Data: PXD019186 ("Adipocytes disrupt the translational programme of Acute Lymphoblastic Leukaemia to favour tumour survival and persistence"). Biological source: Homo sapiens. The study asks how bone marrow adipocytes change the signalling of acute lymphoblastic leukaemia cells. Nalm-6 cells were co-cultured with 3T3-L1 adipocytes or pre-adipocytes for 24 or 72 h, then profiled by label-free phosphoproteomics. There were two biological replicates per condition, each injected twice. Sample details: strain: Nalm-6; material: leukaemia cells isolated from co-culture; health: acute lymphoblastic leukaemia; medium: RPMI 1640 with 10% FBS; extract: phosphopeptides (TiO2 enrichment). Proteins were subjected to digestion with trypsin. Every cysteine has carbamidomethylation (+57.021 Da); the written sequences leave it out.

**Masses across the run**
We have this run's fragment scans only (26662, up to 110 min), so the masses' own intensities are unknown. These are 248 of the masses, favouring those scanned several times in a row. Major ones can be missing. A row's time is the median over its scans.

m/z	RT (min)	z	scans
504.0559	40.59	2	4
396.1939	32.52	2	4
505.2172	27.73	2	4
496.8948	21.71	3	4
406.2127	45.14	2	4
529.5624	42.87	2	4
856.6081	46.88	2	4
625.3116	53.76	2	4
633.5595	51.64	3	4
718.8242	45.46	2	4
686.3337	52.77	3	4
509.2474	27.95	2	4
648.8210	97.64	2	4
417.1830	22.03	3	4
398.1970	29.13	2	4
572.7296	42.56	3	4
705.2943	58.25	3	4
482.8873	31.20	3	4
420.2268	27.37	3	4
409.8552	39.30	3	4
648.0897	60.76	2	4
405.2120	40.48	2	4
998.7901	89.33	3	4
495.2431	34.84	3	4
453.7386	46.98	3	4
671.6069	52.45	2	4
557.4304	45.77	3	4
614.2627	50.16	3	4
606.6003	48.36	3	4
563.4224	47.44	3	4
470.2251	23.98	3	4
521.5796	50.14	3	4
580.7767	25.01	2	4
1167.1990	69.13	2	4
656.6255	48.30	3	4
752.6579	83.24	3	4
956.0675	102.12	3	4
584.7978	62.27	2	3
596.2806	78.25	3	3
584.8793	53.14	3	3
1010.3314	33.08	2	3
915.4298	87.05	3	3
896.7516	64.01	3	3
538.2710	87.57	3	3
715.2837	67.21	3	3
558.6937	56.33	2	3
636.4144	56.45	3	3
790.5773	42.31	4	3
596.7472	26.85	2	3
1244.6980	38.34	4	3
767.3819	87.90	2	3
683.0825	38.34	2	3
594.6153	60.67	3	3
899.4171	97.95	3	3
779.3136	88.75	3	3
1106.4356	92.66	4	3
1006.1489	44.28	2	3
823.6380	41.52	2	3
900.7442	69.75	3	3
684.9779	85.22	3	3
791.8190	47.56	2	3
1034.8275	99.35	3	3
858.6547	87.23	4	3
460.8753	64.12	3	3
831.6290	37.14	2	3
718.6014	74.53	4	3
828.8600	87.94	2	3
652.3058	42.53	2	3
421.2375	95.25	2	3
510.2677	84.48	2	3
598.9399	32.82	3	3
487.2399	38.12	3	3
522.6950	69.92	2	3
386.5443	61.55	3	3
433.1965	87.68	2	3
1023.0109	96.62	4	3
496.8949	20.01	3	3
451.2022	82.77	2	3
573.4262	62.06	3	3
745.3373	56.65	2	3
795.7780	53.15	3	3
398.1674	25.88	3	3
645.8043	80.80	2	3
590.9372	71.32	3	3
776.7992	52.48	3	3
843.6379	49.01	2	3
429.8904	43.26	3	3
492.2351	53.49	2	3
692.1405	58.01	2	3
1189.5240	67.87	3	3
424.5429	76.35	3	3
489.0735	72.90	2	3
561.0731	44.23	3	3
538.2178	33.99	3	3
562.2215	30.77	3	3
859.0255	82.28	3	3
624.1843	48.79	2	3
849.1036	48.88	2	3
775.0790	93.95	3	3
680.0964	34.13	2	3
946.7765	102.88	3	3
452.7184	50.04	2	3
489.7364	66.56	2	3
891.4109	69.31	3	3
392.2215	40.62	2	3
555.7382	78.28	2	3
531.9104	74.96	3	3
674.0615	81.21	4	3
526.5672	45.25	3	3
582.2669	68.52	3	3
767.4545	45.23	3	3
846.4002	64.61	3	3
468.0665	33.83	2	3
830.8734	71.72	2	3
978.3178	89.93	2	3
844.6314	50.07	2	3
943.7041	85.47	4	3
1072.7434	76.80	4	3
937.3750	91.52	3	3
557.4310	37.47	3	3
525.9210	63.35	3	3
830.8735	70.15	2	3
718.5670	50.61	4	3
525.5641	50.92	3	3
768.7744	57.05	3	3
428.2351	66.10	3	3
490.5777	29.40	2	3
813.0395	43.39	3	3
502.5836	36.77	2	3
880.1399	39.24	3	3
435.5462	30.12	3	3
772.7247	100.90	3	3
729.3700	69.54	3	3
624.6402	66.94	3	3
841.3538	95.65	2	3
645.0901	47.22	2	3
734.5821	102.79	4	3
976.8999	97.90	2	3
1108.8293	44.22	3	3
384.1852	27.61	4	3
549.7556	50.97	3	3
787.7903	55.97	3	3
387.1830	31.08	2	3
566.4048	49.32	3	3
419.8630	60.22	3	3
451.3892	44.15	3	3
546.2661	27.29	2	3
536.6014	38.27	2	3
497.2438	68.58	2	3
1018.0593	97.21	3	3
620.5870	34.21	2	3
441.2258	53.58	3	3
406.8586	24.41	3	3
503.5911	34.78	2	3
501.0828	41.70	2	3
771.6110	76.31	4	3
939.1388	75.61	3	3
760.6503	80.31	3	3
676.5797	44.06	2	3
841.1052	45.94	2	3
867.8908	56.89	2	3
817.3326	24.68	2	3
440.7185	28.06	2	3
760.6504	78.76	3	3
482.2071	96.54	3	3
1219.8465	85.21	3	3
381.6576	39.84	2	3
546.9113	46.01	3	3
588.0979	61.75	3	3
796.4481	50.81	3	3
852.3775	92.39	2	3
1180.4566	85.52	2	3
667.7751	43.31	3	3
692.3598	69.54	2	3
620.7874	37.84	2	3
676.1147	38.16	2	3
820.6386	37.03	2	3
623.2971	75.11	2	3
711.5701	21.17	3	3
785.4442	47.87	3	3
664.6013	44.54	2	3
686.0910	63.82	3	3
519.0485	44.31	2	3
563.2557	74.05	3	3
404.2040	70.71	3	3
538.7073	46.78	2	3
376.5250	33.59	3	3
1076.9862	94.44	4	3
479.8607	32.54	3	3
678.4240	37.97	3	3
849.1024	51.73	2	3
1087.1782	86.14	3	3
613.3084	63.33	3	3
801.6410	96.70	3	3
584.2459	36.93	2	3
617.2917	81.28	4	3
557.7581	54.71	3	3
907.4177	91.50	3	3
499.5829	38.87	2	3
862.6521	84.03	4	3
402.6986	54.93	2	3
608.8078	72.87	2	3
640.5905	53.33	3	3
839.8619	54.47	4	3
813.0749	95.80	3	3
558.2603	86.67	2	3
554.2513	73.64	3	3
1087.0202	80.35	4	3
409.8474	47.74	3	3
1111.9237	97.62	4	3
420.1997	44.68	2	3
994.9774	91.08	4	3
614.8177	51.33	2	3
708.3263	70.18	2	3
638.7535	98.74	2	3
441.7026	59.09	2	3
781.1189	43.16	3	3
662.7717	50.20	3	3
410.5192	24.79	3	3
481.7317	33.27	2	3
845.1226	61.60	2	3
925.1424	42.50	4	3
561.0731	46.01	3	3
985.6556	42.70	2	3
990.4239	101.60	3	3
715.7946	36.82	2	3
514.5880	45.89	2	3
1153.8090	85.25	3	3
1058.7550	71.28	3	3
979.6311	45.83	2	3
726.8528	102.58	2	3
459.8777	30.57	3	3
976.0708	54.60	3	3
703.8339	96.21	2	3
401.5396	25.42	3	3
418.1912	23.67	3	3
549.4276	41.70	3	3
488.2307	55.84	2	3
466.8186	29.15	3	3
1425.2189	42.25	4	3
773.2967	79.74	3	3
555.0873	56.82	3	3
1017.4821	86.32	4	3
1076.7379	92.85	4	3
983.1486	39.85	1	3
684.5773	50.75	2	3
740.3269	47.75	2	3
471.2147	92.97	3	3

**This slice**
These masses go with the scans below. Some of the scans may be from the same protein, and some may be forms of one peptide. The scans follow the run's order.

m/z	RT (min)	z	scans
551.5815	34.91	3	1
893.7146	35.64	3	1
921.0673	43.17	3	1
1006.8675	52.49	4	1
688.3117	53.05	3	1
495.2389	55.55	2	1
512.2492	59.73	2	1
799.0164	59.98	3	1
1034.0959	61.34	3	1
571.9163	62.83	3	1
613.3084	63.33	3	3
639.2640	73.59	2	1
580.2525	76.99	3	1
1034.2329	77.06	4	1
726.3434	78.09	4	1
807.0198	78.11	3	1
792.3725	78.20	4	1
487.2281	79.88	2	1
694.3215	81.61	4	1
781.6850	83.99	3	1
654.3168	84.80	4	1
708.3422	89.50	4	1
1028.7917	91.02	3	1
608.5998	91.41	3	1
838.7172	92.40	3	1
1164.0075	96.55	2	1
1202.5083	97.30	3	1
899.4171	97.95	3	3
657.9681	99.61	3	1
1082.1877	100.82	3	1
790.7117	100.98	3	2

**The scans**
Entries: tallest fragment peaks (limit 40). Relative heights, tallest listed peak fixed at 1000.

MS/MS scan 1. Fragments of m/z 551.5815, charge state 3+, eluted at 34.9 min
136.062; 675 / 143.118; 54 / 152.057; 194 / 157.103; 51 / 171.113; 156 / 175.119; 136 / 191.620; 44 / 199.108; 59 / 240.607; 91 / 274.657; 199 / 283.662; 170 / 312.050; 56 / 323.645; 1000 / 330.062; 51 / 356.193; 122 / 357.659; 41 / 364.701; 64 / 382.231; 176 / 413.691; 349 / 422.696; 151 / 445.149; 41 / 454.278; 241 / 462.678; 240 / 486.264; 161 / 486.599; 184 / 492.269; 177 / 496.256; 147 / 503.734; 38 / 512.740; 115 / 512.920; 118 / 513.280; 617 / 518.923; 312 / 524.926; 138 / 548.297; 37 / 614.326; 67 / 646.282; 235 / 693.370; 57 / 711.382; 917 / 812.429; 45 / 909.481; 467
Assignment: RRS(ph)PS(ph)PTPTPGPSR [0.99]
Source protein: Histone H3-like centromeric protein A (CENPA, P49450)
Fragment matches: b(5)-H3PO4++ 323.645, y(7) 711.382, y(5) 513.280, y(9) 909.481, parent-H3PO4+++ 518.923, b(7)-H2O++ 462.678, b(5)-H3PO4 646.282, b(3)-H3PO4 382.231, internal-PT-CO 171.113, b(7)-H3PO4++ 422.696, y(5)-NH3 496.256, y(1) 175.119, y(7)++ 356.193, b(3)++ 240.607, y(6) 614.326, internal-PT 199.108, y(7)-H2O 693.370, y(8) 812.429, b(3)-H3PO4++ 191.620

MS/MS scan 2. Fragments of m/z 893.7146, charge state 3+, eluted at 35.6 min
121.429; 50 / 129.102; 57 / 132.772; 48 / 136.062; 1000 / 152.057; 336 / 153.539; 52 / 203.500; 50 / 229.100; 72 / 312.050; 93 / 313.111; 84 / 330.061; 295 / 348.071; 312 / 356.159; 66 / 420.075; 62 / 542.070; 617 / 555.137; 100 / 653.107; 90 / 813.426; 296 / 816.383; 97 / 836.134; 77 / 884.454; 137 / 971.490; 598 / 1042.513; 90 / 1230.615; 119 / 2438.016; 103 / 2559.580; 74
Assignment: AS(ph)NTST(ph)PTKGNTETSASASQTNHVK [0.20] / ASNTS(ph)T(ph)PTKGNTETSASASQTNHVK [0.15] / ASNT(ph)ST(ph)PTKGNTETSASASQTNHVK [0.10] / ASNTST(ph)PT(ph)KGNTETSASASQTNHVK [0.10] / none of these [0.45]
The fragments leave the site open.
Source protein: Cyclin-dependent kinase 13 (CDK13, Q14004), if the peptide is right
Fragment matches for the first candidate: y(9) 971.490, y(7) 813.426, y(8) 884.454, y(12) 1230.615, y(16)++ 816.383, y(10) 1042.513, b(4)-H3PO4 356.159, y(1)-H2O 129.102

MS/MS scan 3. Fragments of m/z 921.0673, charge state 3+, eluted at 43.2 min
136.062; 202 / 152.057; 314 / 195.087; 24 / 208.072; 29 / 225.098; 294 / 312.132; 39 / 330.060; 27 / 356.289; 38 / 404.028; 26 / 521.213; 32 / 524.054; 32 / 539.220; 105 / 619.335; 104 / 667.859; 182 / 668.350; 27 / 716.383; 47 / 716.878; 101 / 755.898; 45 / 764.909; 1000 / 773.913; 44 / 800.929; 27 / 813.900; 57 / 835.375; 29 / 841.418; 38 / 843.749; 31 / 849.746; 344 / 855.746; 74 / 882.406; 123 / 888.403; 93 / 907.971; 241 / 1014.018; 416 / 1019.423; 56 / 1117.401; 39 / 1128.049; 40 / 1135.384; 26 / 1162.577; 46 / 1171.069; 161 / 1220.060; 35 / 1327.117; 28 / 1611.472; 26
Assignment: SHSGTS(ph)PDNTAPPPPPPRPQPSHS(ph)R [0.45] / SHSGTS(ph)PDNTAPPPPPPRPQPS(ph)HSR [0.35] / none of these [0.20]
The fragments leave the site open.
Source protein: RalBP1-associated Eps domain-containing protein 1 (REPS1, Q96D71), if the peptide is right
Fragment matches for the first candidate: y(14)-H3PO4++ 764.909, y(19)-H3PO4++ 1014.018, b(2) 225.098, y(17)-H3PO4++ 907.971, y(12)-H3PO4++ 667.859, b(6)-H3PO4 539.220, y(11)-H3PO4++ 619.335, parent-H3PO4+++ 888.403, y(14)++ 813.900, y(13)-H3PO4++ 716.383, b(11)-H2O 1117.401, b(3) 312.132, y(23)-H3PO4++ 1220.060, b(11) 1135.384

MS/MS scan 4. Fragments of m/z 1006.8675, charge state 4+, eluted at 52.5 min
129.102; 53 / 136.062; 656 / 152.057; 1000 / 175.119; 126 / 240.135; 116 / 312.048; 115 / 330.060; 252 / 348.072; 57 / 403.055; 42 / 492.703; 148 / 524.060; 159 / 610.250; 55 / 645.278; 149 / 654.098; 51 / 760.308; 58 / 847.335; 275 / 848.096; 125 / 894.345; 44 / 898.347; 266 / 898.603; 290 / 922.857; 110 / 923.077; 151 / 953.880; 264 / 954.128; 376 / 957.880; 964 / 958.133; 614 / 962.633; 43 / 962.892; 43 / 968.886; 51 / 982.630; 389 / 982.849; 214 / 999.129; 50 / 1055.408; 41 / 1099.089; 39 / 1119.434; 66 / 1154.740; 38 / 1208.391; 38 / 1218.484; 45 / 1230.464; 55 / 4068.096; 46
Assignment: (pyro)-QKPES(ph)DDDS(ph)DRENKGEDTEMQNDSFHSDSHMDR [0.65] / (pyro)-QKPESDDDS(ph)DRENKGEDT(ph)EMQNDSFHSDSHMDR [0.15] / (pyro)-QKPESDDDS(ph)DRENKGEDTEMQNDS(ph)FHSDSHMDR [0.05] / none of these [0.15]
The fragments leave the site open.
Source protein: Protein IWS1 homolog (IWS1, Q96ST2)
Fragment matches for the first candidate: y(7) 847.335, y(5) 645.278, y(8)++ 492.703, y(1) 175.119, b(2) 240.135, y(19)++ 1119.434, y(6) 760.308, y(16)++ 968.886, y(10) 1218.484

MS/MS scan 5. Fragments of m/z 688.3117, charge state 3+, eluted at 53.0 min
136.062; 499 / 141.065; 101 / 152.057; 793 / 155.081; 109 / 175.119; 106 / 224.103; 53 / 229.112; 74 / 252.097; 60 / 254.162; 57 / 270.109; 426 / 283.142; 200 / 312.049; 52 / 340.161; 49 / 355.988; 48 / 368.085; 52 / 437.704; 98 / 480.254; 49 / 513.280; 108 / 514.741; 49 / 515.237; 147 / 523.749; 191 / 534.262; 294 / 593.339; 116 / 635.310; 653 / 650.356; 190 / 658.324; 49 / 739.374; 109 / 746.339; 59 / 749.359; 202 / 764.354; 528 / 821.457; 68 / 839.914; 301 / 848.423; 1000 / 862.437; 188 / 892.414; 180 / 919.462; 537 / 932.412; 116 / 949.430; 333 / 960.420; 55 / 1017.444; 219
Assignment: S(ph)AEPRPELGPGQETGTNSR [0.99]
Source protein: Microtubule cross-linking factor 1 (MTCL1, Q9Y4B5)
Fragment matches: y(16)++ 848.423, y(6) 635.310, b(9)-H3PO4 919.462, y(7) 764.354, b(3)-H3PO4 270.109, y(9) 949.430, y(16)-NH3++ 839.914, y(5) 534.262, b(9) 1017.444, b(7)-H3PO4 749.359, internal-PGQ 283.142, y(10)++ 523.749, b(8)-H3PO4 862.437, y(8) 892.414, y(10)-NH3++ 515.237, y(9)-NH3 932.412, internal-PRPEL 593.339, internal-GP 155.081, y(1) 175.119, b(2)-H3PO4 141.065, y(8)-H2O++ 437.704, y(7)-H2O 746.339, internal-PR 254.162, b(8) 960.420, b(3) 368.085, internal-GPGQ 340.161, internal-EPRP 480.254, y(10)-H2O++ 514.741

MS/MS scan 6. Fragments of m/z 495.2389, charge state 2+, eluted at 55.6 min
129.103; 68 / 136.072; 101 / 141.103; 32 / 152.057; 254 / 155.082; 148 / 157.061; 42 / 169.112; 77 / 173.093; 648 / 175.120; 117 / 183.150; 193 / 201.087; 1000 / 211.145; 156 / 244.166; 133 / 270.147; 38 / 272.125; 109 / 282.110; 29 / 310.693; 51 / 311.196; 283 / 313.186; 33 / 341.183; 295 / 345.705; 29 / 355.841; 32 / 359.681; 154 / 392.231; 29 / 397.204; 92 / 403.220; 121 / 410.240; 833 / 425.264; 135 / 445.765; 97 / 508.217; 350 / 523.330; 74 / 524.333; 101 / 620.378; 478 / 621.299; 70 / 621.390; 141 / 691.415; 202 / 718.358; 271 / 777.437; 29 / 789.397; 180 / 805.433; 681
Assignment: AEAPLPS(ph)PK [0.99]
Source protein: Neuroblast differentiation-associated protein AHNAK (AHNAK, Q09666)
Fragment matches: b(2) 201.087, y(4)-H3PO4 410.240, a(2) 173.093, y(6)-H3PO4 620.378, y(4) 508.217, y(6) 718.358, y(7)-H3PO4 691.415, internal-PL-CO 183.150, y(7) 789.397, internal-PL 211.145, y(6)++ 359.681, y(2) 244.166, b(3) 272.125, y(5)-H3PO4 523.330, y(5) 621.299, y(1)-H2O 129.103, y(6)-H3PO4++ 310.693, y(3)-H3PO4 313.186

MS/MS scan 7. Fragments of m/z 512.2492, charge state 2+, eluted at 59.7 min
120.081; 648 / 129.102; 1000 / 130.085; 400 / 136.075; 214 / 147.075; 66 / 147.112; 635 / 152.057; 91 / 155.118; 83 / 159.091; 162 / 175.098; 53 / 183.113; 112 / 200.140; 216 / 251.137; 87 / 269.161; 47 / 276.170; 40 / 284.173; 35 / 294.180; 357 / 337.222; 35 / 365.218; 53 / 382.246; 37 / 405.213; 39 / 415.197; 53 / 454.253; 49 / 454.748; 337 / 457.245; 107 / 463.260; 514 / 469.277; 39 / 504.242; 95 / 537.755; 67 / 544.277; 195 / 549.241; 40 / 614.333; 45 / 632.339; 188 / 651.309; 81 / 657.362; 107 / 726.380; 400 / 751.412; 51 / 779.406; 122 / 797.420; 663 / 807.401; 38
Assignment: KAS(ph)ISYFK [0.99]
Source protein: SWI/SNF-related matrix-associated actin-dependent regulator of chromatin subfamily A containing DEAD/H box 1 (SMARCAD1, Q9H4L7)
Fragment matches: y(1)-H2O 129.102, y(7)-H3PO4 797.420, imm(F) 120.081, y(1) 147.112, parent-H3PO4++ 463.260, y(6)-H3PO4 726.380, y(1)-NH3 130.085, y(2) 294.180, b(2) 200.140, imm(Y) 136.075, y(4) 544.277, b(6)-H3PO4 632.339, b(7)-H3PO4 779.406, b(2)-NH3 183.113, y(3) 457.245, y(5) 657.362, b(3)-H3PO4 269.161, b(5)-H2O 549.241, y(2)-H2O 276.170, b(5)-H3PO4 469.277, b(4)-H3PO4 382.246

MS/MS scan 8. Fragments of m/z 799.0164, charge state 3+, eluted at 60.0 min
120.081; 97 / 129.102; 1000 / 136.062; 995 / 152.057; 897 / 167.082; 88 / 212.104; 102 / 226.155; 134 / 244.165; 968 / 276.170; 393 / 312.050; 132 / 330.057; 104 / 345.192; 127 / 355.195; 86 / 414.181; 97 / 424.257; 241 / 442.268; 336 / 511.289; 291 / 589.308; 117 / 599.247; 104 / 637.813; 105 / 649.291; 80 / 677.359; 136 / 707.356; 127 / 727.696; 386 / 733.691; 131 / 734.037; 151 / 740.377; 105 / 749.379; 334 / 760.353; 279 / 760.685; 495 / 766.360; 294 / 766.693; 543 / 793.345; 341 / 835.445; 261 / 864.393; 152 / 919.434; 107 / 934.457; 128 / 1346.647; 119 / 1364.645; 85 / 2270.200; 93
Assignment: KFS(ph)GFSAKPNNSGEAPSS(ph)PTPK [0.50] / KFSGFS(ph)AKPNNSGEAPSS(ph)PTPK [0.20] / KFS(ph)GFSAKPNNSGEAPSSPT(ph)PK [0.05] / KFS(ph)GFSAKPNNSGEAPS(ph)SPTPK [0.05] / none of these [0.20]
The fragments leave the site open.
Source protein: DNA ligase 3 (LIG3, P49916)
Fragment matches for the first candidate: y(1)-H2O 129.102, y(2) 244.165, parent-H3PO4+++ isotope 766.693, b(2) 276.170, y(7) 793.345, y(4) 442.268, parent-H3PO4+++ 766.360, y(5)-H3PO4 511.289, b(8)-H3PO4 835.445, y(4)-H2O 424.257, y(8) 864.393, y(2)-H2O 226.155, b(3)-H3PO4 345.192, b(7)-H3PO4 707.356, imm(F) 120.081, y(14)-H3PO4 1364.645

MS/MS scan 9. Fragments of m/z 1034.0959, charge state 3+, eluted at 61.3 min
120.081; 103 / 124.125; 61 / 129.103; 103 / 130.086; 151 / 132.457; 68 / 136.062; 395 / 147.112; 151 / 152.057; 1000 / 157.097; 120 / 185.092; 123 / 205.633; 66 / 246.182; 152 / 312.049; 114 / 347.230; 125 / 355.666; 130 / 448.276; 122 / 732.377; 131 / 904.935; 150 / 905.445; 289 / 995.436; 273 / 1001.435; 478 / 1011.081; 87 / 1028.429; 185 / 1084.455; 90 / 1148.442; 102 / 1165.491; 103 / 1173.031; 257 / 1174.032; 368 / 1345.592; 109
Assignment: SPQNDDHS(ph)DTDSEENRDNQQFLTTVK [0.55] / SPQNDDHSDT(ph)DSEENRDNQQFLTTVK [0.20] / S(ph)PQNDDHSDTDSEENRDNQQFLTTVK [0.10] / SPQNDDHSDTDS(ph)EENRDNQQFLTTVK [0.05]
The fragments leave the site open.
Source protein: Poly(ADP-ribose) glycohydrolase (PARG, Q86W56)
Fragment matches for the first candidate: parent-H3PO4+++ 1001.435, parent-NH3+++ 1028.429, y(2) 246.182, y(1)-NH3 130.086, y(1) 147.112, y(15)++ 904.935, y(12)++ 732.377, y(3) 347.230, b(2) 185.092, y(4) 448.276, a(2) 157.097, y(23)-H3PO4++ 1345.592, y(1)-H2O 129.103, imm(F) 120.081

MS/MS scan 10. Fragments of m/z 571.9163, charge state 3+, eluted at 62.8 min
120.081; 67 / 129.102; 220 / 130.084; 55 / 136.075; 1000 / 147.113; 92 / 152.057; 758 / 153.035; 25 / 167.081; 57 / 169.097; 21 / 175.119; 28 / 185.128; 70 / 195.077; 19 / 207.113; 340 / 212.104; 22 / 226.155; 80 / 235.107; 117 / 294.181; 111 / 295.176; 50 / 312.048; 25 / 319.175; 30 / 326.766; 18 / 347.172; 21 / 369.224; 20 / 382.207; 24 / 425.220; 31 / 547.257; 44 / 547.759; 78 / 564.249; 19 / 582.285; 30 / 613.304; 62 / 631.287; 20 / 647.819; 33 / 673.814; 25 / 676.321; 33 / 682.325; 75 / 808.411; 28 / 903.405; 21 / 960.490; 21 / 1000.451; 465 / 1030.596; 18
Assignment: YASS(ph)PKPNNSYMFK [0.95]
Source protein: Glucocorticoid-induced transcript 1 protein (GLCCI1, Q86VQ1)
Fragment matches: imm(Y) 136.075, y(8) 1000.451, a(2) 207.113, y(1)-H2O 129.102, b(2) 235.107, y(2) 294.181, y(1) 147.113, internal-PK 226.155, imm(F) 120.081, y(10)++ 613.304, y(1)-NH3 130.084, y(11)-H3PO4++ 647.819, y(3) 425.220, internal-PN 212.104, y(7) 903.405

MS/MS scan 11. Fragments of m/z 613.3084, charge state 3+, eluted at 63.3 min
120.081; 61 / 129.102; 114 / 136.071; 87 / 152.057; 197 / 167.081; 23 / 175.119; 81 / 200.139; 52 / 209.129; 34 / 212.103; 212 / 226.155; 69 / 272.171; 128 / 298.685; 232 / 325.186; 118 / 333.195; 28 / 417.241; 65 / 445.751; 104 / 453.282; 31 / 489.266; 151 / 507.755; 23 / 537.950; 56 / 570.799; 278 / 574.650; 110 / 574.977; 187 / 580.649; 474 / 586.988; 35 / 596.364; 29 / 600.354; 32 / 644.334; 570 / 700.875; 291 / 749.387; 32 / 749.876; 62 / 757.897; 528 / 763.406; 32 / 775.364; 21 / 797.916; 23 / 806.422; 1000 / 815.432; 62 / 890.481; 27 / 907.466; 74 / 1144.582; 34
Assignment: KPNIFYSGPAS(ph)PARPR [0.99]
Source protein: ATPase family AAA domain-containing protein 2 (ATAD2, Q6PL18)
Fragment matches: y(15)-H3PO4++ 806.422, y(12)-H3PO4++ 644.334, y(14)-H3PO4++ 757.897, parent-H3PO4+++ 580.649, y(13)-H3PO4++ 700.875, y(11)-H3PO4++ 570.799, y(5)++ 298.685, internal-PN 212.103, y(10)-H3PO4++ 489.266, y(2) 272.171, internal-PNI 325.186, y(9)-H3PO4++ 445.751, y(1) 175.119, b(8) 907.466, b(2) 226.155, y(8)-H3PO4++ 417.241, imm(F) 120.081, b(2)-NH3 209.129, b(11)-H3PO4 1144.582, b(6) 763.406, b(5) 600.354, b(4) 453.282, y(5) 596.364, y(6)-H3PO4++ 333.195, b(14)-NH3++ 775.364

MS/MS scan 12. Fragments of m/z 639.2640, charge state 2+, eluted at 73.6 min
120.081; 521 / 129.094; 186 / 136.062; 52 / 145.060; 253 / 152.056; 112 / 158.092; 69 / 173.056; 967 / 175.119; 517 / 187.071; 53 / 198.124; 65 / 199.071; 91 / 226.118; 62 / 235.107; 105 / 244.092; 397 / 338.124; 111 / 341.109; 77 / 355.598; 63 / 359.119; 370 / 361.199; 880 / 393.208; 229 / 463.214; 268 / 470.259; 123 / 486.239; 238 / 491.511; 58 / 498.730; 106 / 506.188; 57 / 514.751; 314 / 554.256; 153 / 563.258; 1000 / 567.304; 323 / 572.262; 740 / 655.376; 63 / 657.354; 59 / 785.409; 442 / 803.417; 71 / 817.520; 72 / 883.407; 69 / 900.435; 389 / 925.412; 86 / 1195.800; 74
Assignment: unassigned

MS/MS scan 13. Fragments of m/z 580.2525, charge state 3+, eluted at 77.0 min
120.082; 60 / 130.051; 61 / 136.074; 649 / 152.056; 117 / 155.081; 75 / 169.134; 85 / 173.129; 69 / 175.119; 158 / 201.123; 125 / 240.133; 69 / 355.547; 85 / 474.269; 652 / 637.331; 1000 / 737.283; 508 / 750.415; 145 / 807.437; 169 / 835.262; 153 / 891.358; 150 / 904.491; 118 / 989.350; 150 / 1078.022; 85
Assignment: (ac)-S(ph)ESGHSQPGLYGIER [0.30] / (ac)-SES(ph)GHSQPGLYGIER [0.30] / (ac)-SESGHS(ph)QPGLYGIER [0.25]
The fragments leave the site open.
Source protein: Nonsense-mediated mRNA decay factor SMG9 (SMG9, Q9H0W8)
Fragment matches for the first candidate: y(5) 637.331, y(4) 474.269, imm(Y) 136.074, b(7)-H3PO4 737.283, y(7) 807.437, y(1) 175.119, b(7) 835.262, b(9)-H3PO4 891.358, y(6) 750.415, y(8) 904.491, internal-PG 155.081

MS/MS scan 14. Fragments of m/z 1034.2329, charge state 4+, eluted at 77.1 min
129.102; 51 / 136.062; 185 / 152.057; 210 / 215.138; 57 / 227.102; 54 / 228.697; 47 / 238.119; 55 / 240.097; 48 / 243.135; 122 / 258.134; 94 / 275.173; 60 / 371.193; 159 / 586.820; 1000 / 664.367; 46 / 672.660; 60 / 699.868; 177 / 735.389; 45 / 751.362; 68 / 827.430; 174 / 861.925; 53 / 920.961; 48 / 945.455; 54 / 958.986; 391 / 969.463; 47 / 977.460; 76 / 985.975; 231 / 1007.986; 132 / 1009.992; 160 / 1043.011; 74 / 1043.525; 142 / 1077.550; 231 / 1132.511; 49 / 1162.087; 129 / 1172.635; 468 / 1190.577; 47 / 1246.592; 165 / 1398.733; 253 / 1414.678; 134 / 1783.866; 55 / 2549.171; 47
Assignment: LEQPEEDKYS(ph)KPTAPAPSAPPS(ph)PSAPEPPKADLFEQK [0.35] / LEQPEEDKYSKPT(ph)APAPSAPPS(ph)PSAPEPPKADLFEQK [0.30] / LEQPEEDKYSKPTAPAPS(ph)APPS(ph)PSAPEPPKADLFEQK [0.15] / LEQPEEDKY(ph)SKPTAPAPSAPPS(ph)PSAPEPPKADLFEQK [0.05]
The fragments leave the site open.
Source protein: Protein AF-17 (MLLT6, P55198)
Fragment matches for the first candidate: y(10)++ 586.820, y(10) 1172.635, y(18)-H3PO4++ 958.986, y(12) 1398.733, y(12)++ 699.868, y(15)++ 827.430, y(24)-NH3++ 1246.592, b(3) 371.193, y(18)++ 1007.986, b(2) 243.135, y(2) 275.173, a(2) 215.138, internal-PE 227.102, y(1)-H2O 129.102, b(9) 1132.511, b(8) 969.463, y(5) 664.367, y(13)++ 735.389

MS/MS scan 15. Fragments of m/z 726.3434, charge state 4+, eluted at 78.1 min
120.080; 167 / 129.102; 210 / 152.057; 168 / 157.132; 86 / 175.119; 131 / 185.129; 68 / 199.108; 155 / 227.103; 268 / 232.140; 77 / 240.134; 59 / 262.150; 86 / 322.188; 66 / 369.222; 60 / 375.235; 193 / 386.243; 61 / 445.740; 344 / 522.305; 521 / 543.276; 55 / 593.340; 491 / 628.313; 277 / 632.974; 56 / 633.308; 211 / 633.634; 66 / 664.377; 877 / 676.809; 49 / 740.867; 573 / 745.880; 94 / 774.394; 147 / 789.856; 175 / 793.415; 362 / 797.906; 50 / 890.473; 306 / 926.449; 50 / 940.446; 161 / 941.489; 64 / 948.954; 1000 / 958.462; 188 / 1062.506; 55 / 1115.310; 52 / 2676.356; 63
Assignment: KEKPELSEPS(ph)HLNGPSSDPEAAFLSR [0.35] / KEKPELSEPSHLNGPS(ph)SDPEAAFLSR [0.25] / KEKPELSEPSHLNGPSS(ph)DPEAAFLSR [0.20] / none of these [0.20]
The fragments leave the site open.
Source protein: Serine/threonine-protein kinase WNK1 (WNK1, Q9H4A3)
Fragment matches for the first candidate: y(6) 664.377, y(4) 522.305, y(5) 593.340, y(7) 793.415, y(8)++ 445.740, y(8) 890.473, internal-PE 227.103, y(3) 375.235, imm(F) 120.080, internal-PE-CO 199.108, y(1) 175.119, y(2) 262.150, b(8) 941.489, b(3) 386.243, b(2)-H2O 240.134

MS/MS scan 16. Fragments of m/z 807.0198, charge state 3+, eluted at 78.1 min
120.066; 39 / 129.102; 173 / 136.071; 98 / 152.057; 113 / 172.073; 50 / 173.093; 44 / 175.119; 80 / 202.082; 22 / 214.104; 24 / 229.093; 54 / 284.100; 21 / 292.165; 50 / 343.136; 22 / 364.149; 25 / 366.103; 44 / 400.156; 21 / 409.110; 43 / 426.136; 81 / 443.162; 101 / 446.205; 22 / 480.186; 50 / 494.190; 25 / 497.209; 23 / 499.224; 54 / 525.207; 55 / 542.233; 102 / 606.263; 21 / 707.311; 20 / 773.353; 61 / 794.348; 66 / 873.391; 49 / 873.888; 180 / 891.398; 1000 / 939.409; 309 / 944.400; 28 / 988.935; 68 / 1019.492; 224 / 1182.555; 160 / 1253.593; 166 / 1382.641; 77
Assignment: (carb)-GNNNVMSNYEAYKPSTGAMGDR [0.30] / none of these [0.70]
Source protein: ATP-dependent RNA helicase DDX42 (DDX42, Q86XP3), if the peptide is right
Fragment matches: y(9) 891.398, y(17)++ 939.409, y(10) 1019.492, y(16)++ 873.888, y(12) 1253.593, y(11) 1182.555, b(5) 542.233, b(4) 443.162, b(4)-NH3 426.136, y(1) 175.119, y(13) 1382.641, y(18)++ 988.935, y(8) 794.348, y(14)++ 773.353, b(5)-NH3 525.207, internal-NN 229.093, internal-YK 292.165, y(9)-H2O 873.391, internal-SNYE 494.190, internal-YEA 364.149, internal-SN 202.082, y(9)++ 446.205, internal-NNN 343.136, y(6) 606.263, y(7) 707.311

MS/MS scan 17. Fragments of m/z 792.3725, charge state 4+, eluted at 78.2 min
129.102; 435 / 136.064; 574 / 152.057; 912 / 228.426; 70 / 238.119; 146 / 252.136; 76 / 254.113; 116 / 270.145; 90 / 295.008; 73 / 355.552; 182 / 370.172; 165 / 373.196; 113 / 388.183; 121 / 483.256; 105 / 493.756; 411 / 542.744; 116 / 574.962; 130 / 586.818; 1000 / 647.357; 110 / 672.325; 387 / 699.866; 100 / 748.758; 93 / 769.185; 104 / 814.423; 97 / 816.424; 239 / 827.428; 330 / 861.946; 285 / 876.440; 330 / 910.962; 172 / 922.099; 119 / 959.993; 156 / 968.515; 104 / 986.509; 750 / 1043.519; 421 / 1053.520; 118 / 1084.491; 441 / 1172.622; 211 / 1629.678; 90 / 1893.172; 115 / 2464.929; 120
Assignment: YSKPTAPAPS(ph)APPS(ph)PSAPEPPKADLFEQK isolated at M+1 [0.90]
Source protein: Protein AF-17 (MLLT6, P55198)
Fragment matches: y(10)++ 586.818, y(1)-H2O 129.102, y(18)+++ 672.325, y(15)++ 827.428, y(16)-H3PO4++ 861.946, b(8) 816.424, y(10) 1172.622, b(11)-H3PO4 1053.520, b(7)++ 373.196, y(12)++ 699.866, internal-PTA 270.145, internal-PTA-H2O 252.136

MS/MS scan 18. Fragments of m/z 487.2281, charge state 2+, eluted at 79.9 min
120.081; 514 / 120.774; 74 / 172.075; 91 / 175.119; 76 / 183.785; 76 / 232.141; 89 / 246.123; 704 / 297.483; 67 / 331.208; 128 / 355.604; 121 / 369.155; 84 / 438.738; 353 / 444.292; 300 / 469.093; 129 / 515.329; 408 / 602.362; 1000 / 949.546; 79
Assignment: GS(ph)FSALVGR [0.99]
Source protein: Cullin-4A (CUL4A, Q13619)
Fragment matches: y(6) 602.362, imm(F) 120.081, y(5) 515.329, y(4) 444.292, y(3) 331.208, y(2) 232.141, y(1) 175.119

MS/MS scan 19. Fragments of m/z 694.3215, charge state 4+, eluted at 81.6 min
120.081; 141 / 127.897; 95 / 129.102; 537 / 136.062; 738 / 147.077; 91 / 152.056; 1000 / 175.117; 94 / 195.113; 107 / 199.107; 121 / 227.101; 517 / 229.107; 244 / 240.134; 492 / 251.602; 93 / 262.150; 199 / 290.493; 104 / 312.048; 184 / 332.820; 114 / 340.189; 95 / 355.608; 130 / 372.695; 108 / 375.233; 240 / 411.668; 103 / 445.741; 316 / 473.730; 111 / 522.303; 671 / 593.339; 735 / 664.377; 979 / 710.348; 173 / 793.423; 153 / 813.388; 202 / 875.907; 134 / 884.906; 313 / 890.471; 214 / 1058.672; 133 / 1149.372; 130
Assignment: EKPELSEPS(ph)HLNGPSSDPEAAFLSR [0.35] / EKPELSEPSHLNGPS(ph)SDPEAAFLSR [0.25] / EKPELSEPSHLNGPSS(ph)DPEAAFLSR [0.20] / EKPELS(ph)EPSHLNGPSSDPEAAFLSR [0.10]
The fragments leave the site open.
Source protein: Serine/threonine-protein kinase WNK1 (WNK1, Q9H4A3)
Fragment matches for the first candidate: y(6) 664.377, y(5) 593.339, y(4) 522.303, internal-PE 227.101, b(2)-H2O 240.134, y(8)++ 445.741, y(3) 375.233, y(8) 890.471, b(7) 813.388, y(2) 262.150, y(7) 793.423, imm(F) 120.081, internal-PE-CO 199.107, internal-PEL 340.189, y(1) 175.117

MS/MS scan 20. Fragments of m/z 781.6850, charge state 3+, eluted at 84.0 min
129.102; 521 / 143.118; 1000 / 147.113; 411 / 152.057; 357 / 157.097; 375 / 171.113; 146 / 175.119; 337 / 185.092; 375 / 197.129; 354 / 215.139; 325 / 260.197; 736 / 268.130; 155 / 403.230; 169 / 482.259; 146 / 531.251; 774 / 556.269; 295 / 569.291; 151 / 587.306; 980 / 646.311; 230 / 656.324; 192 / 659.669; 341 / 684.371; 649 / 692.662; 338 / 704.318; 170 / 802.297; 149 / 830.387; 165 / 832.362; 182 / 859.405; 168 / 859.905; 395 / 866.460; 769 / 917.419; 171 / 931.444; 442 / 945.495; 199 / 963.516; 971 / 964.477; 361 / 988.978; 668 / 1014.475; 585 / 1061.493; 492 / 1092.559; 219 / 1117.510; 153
Assignment: GLPS(ph)TSSKEDVTPPLS(ph)PDDLK [0.20] / GLPSTS(ph)SKEDVTPPLS(ph)PDDLK [0.20] / GLPSTSS(ph)KEDVTPPLS(ph)PDDLK [0.20] / GLPST(ph)SSKEDVTPPLS(ph)PDDLK [0.15] / none of these [0.25]
The fragments leave the site open.
Source protein: Microtubule cross-linking factor 1 (MTCL1, Q9Y4B5), if the peptide is right
Fragment matches for the first candidate: a(2) 143.118, y(5) 587.306, y(9)-H3PO4 963.516, y(9)++ 531.251, y(8)-H3PO4 866.460, y(2) 260.197, y(1)-H2O 129.102, y(9) 1061.493, y(1) 147.113, y(6)-H3PO4 656.324, y(5)-H2O 569.291, b(2) 171.113, y(9)-H3PO4++ 482.259

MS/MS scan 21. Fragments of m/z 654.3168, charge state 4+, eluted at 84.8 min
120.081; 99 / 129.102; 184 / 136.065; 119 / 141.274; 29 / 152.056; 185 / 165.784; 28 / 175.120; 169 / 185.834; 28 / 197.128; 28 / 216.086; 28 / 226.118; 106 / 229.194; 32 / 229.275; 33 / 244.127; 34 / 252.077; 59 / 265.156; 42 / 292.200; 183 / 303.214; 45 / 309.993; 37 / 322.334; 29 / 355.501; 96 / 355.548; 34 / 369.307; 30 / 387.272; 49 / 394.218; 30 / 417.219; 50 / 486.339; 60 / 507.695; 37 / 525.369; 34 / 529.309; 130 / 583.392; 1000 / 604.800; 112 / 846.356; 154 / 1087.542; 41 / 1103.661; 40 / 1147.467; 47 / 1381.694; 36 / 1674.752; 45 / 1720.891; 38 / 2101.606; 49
Assignment: KIEEAM(ox)DGSET(ph)PQLFTVLPEKR [0.35] / KIEEAM(ox)DGSETPQLFT(ph)VLPEKR [0.15] / KIEEAM(ox)DGS(ph)ETPQLFTVLPEKR [0.10] / none of these [0.40]
The fragments leave the site open.
Source protein: Splicing factor 3B subunit 2 (SF3B2, Q13435), if the peptide is right
Fragment matches for the first candidate: y(1) 175.120, y(4) 529.309, imm(F) 120.081, b(15)-H3PO4 1674.752, y(2) 303.214, y(4)++ 265.156

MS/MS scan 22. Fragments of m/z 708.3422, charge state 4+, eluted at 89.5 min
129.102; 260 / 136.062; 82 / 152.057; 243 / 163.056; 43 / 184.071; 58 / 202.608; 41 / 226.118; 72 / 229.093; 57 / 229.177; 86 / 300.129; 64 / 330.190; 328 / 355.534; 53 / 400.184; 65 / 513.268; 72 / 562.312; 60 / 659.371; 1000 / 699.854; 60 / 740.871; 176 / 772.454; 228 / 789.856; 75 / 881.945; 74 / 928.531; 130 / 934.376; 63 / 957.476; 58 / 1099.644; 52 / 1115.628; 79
Assignment: KDLSLGLDDS(ph)RTNT(ph)PQGVLPSSQLK isolated at M+1 [0.35] / KDLSLGLDDSRT(ph)NT(ph)PQGVLPSSQLK isolated at M+1 [0.20] / KDLS(ph)LGLDDSRTNT(ph)PQGVLPSSQLK isolated at M+1 [0.15] / KDLSLGLDDS(ph)RT(ph)NTPQGVLPSSQLK isolated at M+1 [0.10] / none of these [0.20]
The fragments leave the site open.
Source protein: Cyclin-dependent kinase 13 (CDK13, Q14004), if the peptide is right
Fragment matches for the first candidate: y(6) 659.371, y(6)++ 330.190, y(1)-H2O 129.102, y(7) 772.454, y(9) 928.531, b(14)-H3PO4++ 789.856, b(2)-H2O 226.118, y(5) 562.312, b(9) 957.476

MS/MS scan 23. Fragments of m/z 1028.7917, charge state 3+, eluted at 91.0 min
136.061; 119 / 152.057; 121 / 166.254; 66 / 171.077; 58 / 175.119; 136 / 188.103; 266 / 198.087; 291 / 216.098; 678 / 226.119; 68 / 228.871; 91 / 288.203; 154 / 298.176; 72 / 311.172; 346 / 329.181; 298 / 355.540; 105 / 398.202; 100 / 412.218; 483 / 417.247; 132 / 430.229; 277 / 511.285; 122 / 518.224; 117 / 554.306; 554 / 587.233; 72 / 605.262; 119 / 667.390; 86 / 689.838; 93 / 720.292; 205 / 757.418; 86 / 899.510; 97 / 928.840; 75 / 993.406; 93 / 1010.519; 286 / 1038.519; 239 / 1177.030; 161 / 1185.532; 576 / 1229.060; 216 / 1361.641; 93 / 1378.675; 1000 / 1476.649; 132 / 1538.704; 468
Assignment: NTITVSPFSGESDICPQDSS(ph)TNIHELR [0.40] / NTITVSPFSGESDICPQDS(ph)STNIHELR [0.30] / NTITVSPFSGESDICPQDSST(ph)NIHELR [0.20]
The fragments leave the site open.
Source protein: Patatin-like phospholipase domain-containing protein 2 (PNPLA2, Q96AD5)
Fragment matches for the first candidate: y(12)-H3PO4 1378.675, b(2) 216.098, y(4) 554.306, b(4)-H2O 412.218, y(13)-H3PO4 1538.704, b(3)-H2O 311.172, b(3) 329.181, b(2)-H2O 198.087, b(4) 430.229, a(2) 188.103, y(2) 288.203, y(1) 175.119, y(12) 1476.649, y(3) 417.247, b(5)-H2O 511.285, internal-PFSGES 605.262, internal-PFSGE 518.224, y(12)-H3PO4++ 689.838, y(5) 667.390, internal-PQ 226.119

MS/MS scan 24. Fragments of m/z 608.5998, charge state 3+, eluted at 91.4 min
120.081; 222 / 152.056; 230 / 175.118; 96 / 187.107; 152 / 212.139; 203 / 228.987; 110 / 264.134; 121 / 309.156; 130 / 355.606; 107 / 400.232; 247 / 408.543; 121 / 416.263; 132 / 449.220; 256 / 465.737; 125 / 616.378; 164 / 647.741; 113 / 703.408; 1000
Assignment: GS(ph)LS(ph)PRS(ph)PVSSLQIR [0.65] / none of these [0.35]
Source protein: Protein AF-10 (MLLT10, P55197), if the peptide is right
Fragment matches: y(6) 703.408, y(5) 616.378, y(3) 416.263, y(1) 175.118

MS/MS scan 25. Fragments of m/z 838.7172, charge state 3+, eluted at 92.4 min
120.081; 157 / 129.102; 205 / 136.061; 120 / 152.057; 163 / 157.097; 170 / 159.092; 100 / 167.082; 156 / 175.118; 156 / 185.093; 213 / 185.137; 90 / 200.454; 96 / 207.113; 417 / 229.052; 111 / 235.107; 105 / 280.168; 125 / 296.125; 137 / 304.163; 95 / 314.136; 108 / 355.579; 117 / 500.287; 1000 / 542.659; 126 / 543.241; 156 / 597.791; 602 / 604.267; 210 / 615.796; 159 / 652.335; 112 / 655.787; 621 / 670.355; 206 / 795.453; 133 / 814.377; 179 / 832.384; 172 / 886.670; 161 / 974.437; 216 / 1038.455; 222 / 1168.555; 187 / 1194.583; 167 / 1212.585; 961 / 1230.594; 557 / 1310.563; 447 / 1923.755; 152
Assignment: SFNSDSPSIIGVPSETQTS(ph)PVER [0.80] / SFNSDSPSIIGVPSETQT(ph)SPVER [0.10]
The fragments leave the site open.
Source protein: Uncharacterized protein KIAA1958 (KIAA1958, Q8N8K9)
Fragment matches for the first candidate: y(4) 500.287, y(11)-H3PO4 1212.585, y(11)++ 655.787, y(11) 1310.563, a(2) 207.113, internal-SP 185.093, y(6)-H3PO4 670.355, internal-GV-CO 129.102, internal-GV 157.097, imm(F) 120.081, internal-SP-H2O 167.082, y(1) 175.118, internal-PSETQ 543.241, internal-PSE-H2O 296.125, internal-PSE 314.136, b(2) 235.107, y(2) 304.163

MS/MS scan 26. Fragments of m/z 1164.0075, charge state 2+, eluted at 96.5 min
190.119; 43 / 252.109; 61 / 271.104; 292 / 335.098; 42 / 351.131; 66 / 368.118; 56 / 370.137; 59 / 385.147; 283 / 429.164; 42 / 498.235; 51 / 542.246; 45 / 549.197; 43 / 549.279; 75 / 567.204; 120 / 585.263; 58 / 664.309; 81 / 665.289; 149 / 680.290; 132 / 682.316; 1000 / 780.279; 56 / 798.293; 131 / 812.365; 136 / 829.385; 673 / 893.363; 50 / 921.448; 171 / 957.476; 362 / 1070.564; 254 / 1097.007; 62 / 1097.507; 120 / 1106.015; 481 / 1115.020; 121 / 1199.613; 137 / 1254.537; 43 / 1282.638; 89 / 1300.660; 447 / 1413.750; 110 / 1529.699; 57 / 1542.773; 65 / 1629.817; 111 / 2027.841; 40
Assignment: SGSSS(ph)PDSEITELKFPSINHD [0.50] / SGSS(ph)SPDSEITELKFPSINHD [0.25] / SGS(ph)SSPDSEITELKFPSINHD [0.15] / S(ph)GSSSPDSEITELKFPSINHD [0.05]
The fragments leave the site open.
Source protein: CTP synthase 1 (CTPS1, P17812)
Fragment matches for the first candidate: y(6) 682.316, y(7) 829.385, y(11) 1300.660, y(8) 957.476, y(2) 271.104, y(3) 385.147, y(9) 1070.564, y(16)++ 921.448, y(6)-NH3 665.289, y(10) 1199.613, y(7)-NH3 812.365, parent-H3PO4++ 1115.020, b(20)++ 1097.507, y(14) 1629.817, y(12) 1413.750, y(11)-H2O 1282.638, y(6)-H2O 664.309, internal-PSINH 549.279, y(13) 1542.773, internal-NH 252.109, y(5) 585.263, y(3)-NH3 368.118, y(4) 498.235, internal-PDSEI 542.246, internal-PDSE 429.164

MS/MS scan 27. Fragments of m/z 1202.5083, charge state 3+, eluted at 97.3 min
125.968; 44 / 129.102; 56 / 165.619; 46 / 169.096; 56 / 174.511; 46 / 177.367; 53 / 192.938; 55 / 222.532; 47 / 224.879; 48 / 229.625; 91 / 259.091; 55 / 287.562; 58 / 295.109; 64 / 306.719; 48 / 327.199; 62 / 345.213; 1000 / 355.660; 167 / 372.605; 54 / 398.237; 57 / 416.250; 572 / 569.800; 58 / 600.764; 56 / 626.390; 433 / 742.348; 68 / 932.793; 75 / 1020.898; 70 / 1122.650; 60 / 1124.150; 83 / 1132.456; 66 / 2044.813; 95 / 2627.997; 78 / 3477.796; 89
Assignment: YMAENPTAGVVQEEEEDNLEYDS(ph)DGNPIAPTK [0.50] / YMAENPT(ph)AGVVQEEEEDNLEYDSDGNPIAPTK [0.05] / YMAENPTAGVVQEEEEDNLEY(ph)DSDGNPIAPTK [0.05] / none of these [0.40]
The fragments leave the site open.
Source protein: ATP-dependent RNA helicase DDX42 (DDX42, Q86XP3), if the peptide is right
Fragment matches for the first candidate: y(3) 345.213, y(4) 416.250, y(6) 626.390, b(2) 295.109, y(3)-H2O 327.199, y(4)-H2O 398.237, internal-AP 169.096, y(1)-H2O 129.102, internal-EE 259.091

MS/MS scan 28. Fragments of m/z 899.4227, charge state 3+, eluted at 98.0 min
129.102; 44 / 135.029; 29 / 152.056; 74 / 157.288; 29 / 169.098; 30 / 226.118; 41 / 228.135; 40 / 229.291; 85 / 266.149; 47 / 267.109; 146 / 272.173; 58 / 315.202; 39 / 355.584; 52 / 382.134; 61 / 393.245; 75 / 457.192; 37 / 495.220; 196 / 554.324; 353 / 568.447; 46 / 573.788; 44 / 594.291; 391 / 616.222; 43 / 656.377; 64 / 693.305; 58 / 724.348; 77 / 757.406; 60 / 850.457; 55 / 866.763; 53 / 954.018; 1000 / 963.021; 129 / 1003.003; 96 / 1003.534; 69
Assignment: HEDLVPPAGS(ph)PELS(ph)PPQPLFRPR [0.90]
Source protein: Histone-lysine N-methyltransferase SETD1B (SETD1B, Q9UPS6)
Fragment matches: b(5) 594.291, y(9)++ 554.324, b(4) 495.220, b(2) 267.109, y(18)-H3PO4++ 1003.003, y(6)++ 393.245, b(3) 382.134, y(2) 272.173, parent-H3PO4+++ 866.763, internal-PPA 266.149, internal-PAG 226.118

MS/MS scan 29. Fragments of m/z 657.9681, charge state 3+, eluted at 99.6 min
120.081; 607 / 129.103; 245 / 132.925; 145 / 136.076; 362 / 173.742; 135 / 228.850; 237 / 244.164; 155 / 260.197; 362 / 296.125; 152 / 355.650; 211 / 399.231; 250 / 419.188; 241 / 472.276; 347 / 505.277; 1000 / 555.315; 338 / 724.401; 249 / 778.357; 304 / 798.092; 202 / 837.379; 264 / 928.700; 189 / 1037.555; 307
Assignment: KAAAGPLDMS(ph)LPST(ph)PDIK [0.80] / KAAAGPLDMS(ph)LPS(ph)TPDIK [0.10]
The fragments leave the site open.
Source protein: Cyclic AMP-dependent transcription factor ATF-7 (ATF7, P17544)
Fragment matches for the first candidate: y(2) 260.197, y(4) 472.276, y(5)-H3PO4 555.315, b(11)-H3PO4 1037.555, y(7) 837.379, b(5) 399.231, b(8) 724.401, y(1)-H2O 129.103, y(7)++ 419.188

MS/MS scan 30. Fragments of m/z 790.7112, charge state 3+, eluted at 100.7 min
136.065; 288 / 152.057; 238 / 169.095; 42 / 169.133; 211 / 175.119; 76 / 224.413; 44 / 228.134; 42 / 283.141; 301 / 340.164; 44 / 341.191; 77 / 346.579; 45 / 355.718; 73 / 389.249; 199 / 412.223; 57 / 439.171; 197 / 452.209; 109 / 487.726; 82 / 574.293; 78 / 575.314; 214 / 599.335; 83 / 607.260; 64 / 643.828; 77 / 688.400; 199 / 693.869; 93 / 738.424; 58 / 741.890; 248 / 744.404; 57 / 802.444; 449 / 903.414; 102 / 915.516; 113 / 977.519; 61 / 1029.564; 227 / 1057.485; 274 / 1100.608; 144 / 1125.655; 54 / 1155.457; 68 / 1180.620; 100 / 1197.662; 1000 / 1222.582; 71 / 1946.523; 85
Assignment: TRT(ph)PAS(ph)INATPANINLADLTR [0.80] / T(ph)RTPAS(ph)INATPANINLADLTR [0.20]
The fragments leave the site open.
Source protein: Transcription elongation factor SPT6 (SUPT6H, Q7KZ85)
Fragment matches for the first candidate: y(11) 1197.662, y(7) 802.444, internal-PAN 283.141, y(9) 1029.564, y(5) 575.314, y(6) 688.400, y(3) 389.249, b(3) 439.171, y(10) 1100.608, b(8)-H3PO4++ 452.209, b(8)-H3PO4 903.414, y(11)++ 599.335, b(9)-H3PO4++ 487.726, b(3)-H3PO4 341.191, y(1) 175.119, b(10)-H2O 1155.457, b(5) 607.260, internal-IN 228.134

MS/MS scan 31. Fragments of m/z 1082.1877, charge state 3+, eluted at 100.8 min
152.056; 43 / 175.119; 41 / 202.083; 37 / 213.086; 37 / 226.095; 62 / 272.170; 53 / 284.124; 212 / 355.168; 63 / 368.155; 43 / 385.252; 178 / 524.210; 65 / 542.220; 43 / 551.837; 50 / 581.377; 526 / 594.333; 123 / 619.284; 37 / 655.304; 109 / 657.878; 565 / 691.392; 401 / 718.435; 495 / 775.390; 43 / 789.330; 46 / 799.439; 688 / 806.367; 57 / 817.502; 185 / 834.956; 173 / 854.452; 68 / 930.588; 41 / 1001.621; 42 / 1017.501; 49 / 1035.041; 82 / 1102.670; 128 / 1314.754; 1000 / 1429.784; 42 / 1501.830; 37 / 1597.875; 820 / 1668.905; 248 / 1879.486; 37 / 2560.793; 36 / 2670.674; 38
Assignment: SSSS(ph)QTLTQFDSNIAPADPDTAIVHPVPIR [0.20] / SSSSQT(ph)LTQFDSNIAPADPDTAIVHPVPIR [0.15] / S(ph)SSSQTLTQFDSNIAPADPDTAIVHPVPIR [0.15] / SS(ph)SSQTLTQFDSNIAPADPDTAIVHPVPIR [0.10] / none of these [0.40]
The fragments leave the site open.
Source protein: RalBP1-associated Eps domain-containing protein 1 (REPS1, Q96D71), if the peptide is right
Fragment matches for the first candidate: y(12) 1314.754, y(15) 1597.875, y(15)++ 799.439, y(12)++ 657.878, y(5) 581.377, y(6) 718.435, y(16) 1668.905, internal-PAD 284.124, y(7) 817.502, y(3) 385.252, y(16)++ 834.956, y(10) 1102.670, y(10)++ 551.837, y(9) 1001.621, y(13) 1429.784, y(1) 175.119, y(8) 930.588, internal-SN 202.083, internal-DP 213.086

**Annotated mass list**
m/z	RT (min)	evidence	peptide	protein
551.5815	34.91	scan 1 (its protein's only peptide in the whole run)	RRS(ph)PS(ph)PTPTPGPSR	CENPA (rests on one peptide)
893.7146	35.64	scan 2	AS(ph)NTST(ph)PTKGNTETSASASQTNHVK (only a guess)	CDK13, if the peptide is right
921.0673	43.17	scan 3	SHSGTS(ph)PDNTAPPPPPPRPQPSHS(ph)R (only a guess)	REPS1, if the peptide is right
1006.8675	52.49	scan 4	(pyro)-QKPES(ph)DDDS(ph)DRENKGEDTEMQNDSFHSDSHMDR (site uncertain)	IWS1
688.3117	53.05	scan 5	S(ph)AEPRPELGPGQETGTNSR	MTCL1
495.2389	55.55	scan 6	AEAPLPS(ph)PK	AHNAK
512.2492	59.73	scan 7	KAS(ph)ISYFK	SMARCAD1
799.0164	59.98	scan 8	KFS(ph)GFSAKPNNSGEAPSS(ph)PTPK (site uncertain)	LIG3
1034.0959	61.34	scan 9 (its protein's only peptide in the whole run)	SPQNDDHS(ph)DTDSEENRDNQQFLTTVK (site uncertain)	PARG (rests on one peptide)
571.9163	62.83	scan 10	YASS(ph)PKPNNSYMFK	GLCCI1
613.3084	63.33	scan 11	KPNIFYSGPAS(ph)PARPR	ATAD2
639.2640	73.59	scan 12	unassigned	-
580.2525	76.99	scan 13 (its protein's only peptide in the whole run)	(ac)-S(ph)ESGHSQPGLYGIER (site uncertain)	SMG9 (rests on one peptide)
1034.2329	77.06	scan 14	LEQPEEDKYS(ph)KPTAPAPSAPPS(ph)PSAPEPPKADLFEQK (site uncertain)	MLLT6
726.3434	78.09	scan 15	KEKPELSEPS(ph)HLNGPSSDPEAAFLSR (site uncertain)	WNK1
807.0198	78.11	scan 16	(carb)-GNNNVMSNYEAYKPSTGAMGDR (only a guess)	DDX42, if the peptide is right
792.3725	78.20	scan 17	YSKPTAPAPS(ph)APPS(ph)PSAPEPPKADLFEQK isolated at M+1	MLLT6
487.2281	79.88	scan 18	GS(ph)FSALVGR	CUL4A
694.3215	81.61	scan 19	EKPELSEPS(ph)HLNGPSSDPEAAFLSR (site uncertain)	WNK1
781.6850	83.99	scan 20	GLPS(ph)TSSKEDVTPPLS(ph)PDDLK (only a guess)	MTCL1, if the peptide is right
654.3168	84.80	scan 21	KIEEAM(ox)DGSET(ph)PQLFTVLPEKR (only a guess)	SF3B2, if the peptide is right
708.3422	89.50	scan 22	KDLSLGLDDS(ph)RTNT(ph)PQGVLPSSQLK isolated at M+1 (only a guess)	CDK13, if the peptide is right
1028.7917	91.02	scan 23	NTITVSPFSGESDICPQDSS(ph)TNIHELR (site uncertain)	PNPLA2
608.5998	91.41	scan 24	GS(ph)LS(ph)PRS(ph)PVSSLQIR (uncertain)	MLLT10, if the peptide is right
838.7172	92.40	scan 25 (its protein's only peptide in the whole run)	SFNSDSPSIIGVPSETQTS(ph)PVER (site uncertain)	KIAA1958 (rests on one peptide)
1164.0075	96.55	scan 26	SGSSS(ph)PDSEITELKFPSINHD (site uncertain)	CTPS1
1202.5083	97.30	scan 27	YMAENPTAGVVQEEEEDNLEYDS(ph)DGNPIAPTK (only a guess)	DDX42, if the peptide is right
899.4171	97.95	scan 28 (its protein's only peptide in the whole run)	HEDLVPPAGS(ph)PELS(ph)PPQPLFRPR	SETD1B (rests on one peptide)
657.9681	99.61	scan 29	KAAAGPLDMS(ph)LPST(ph)PDIK (site uncertain)	ATF7
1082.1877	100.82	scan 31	SSSS(ph)QTLTQFDSNIAPADPDTAIVHPVPIR (only a guess)	REPS1, if the peptide is right
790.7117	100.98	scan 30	TRT(ph)PAS(ph)INATPANINLADLTR (site uncertain)	SUPT6H

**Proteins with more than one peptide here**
- Scans 14 and 17: 2 peptides of Protein AF-17 (MLLT6, P55198). These scans cover residues 361-397 of its 1093 residues.
- Scans 15 and 19: 2 peptides of Serine/threonine-protein kinase WNK1 (WNK1, Q9H4A3). These scans cover residues 1996-2021 of its 2382 residues.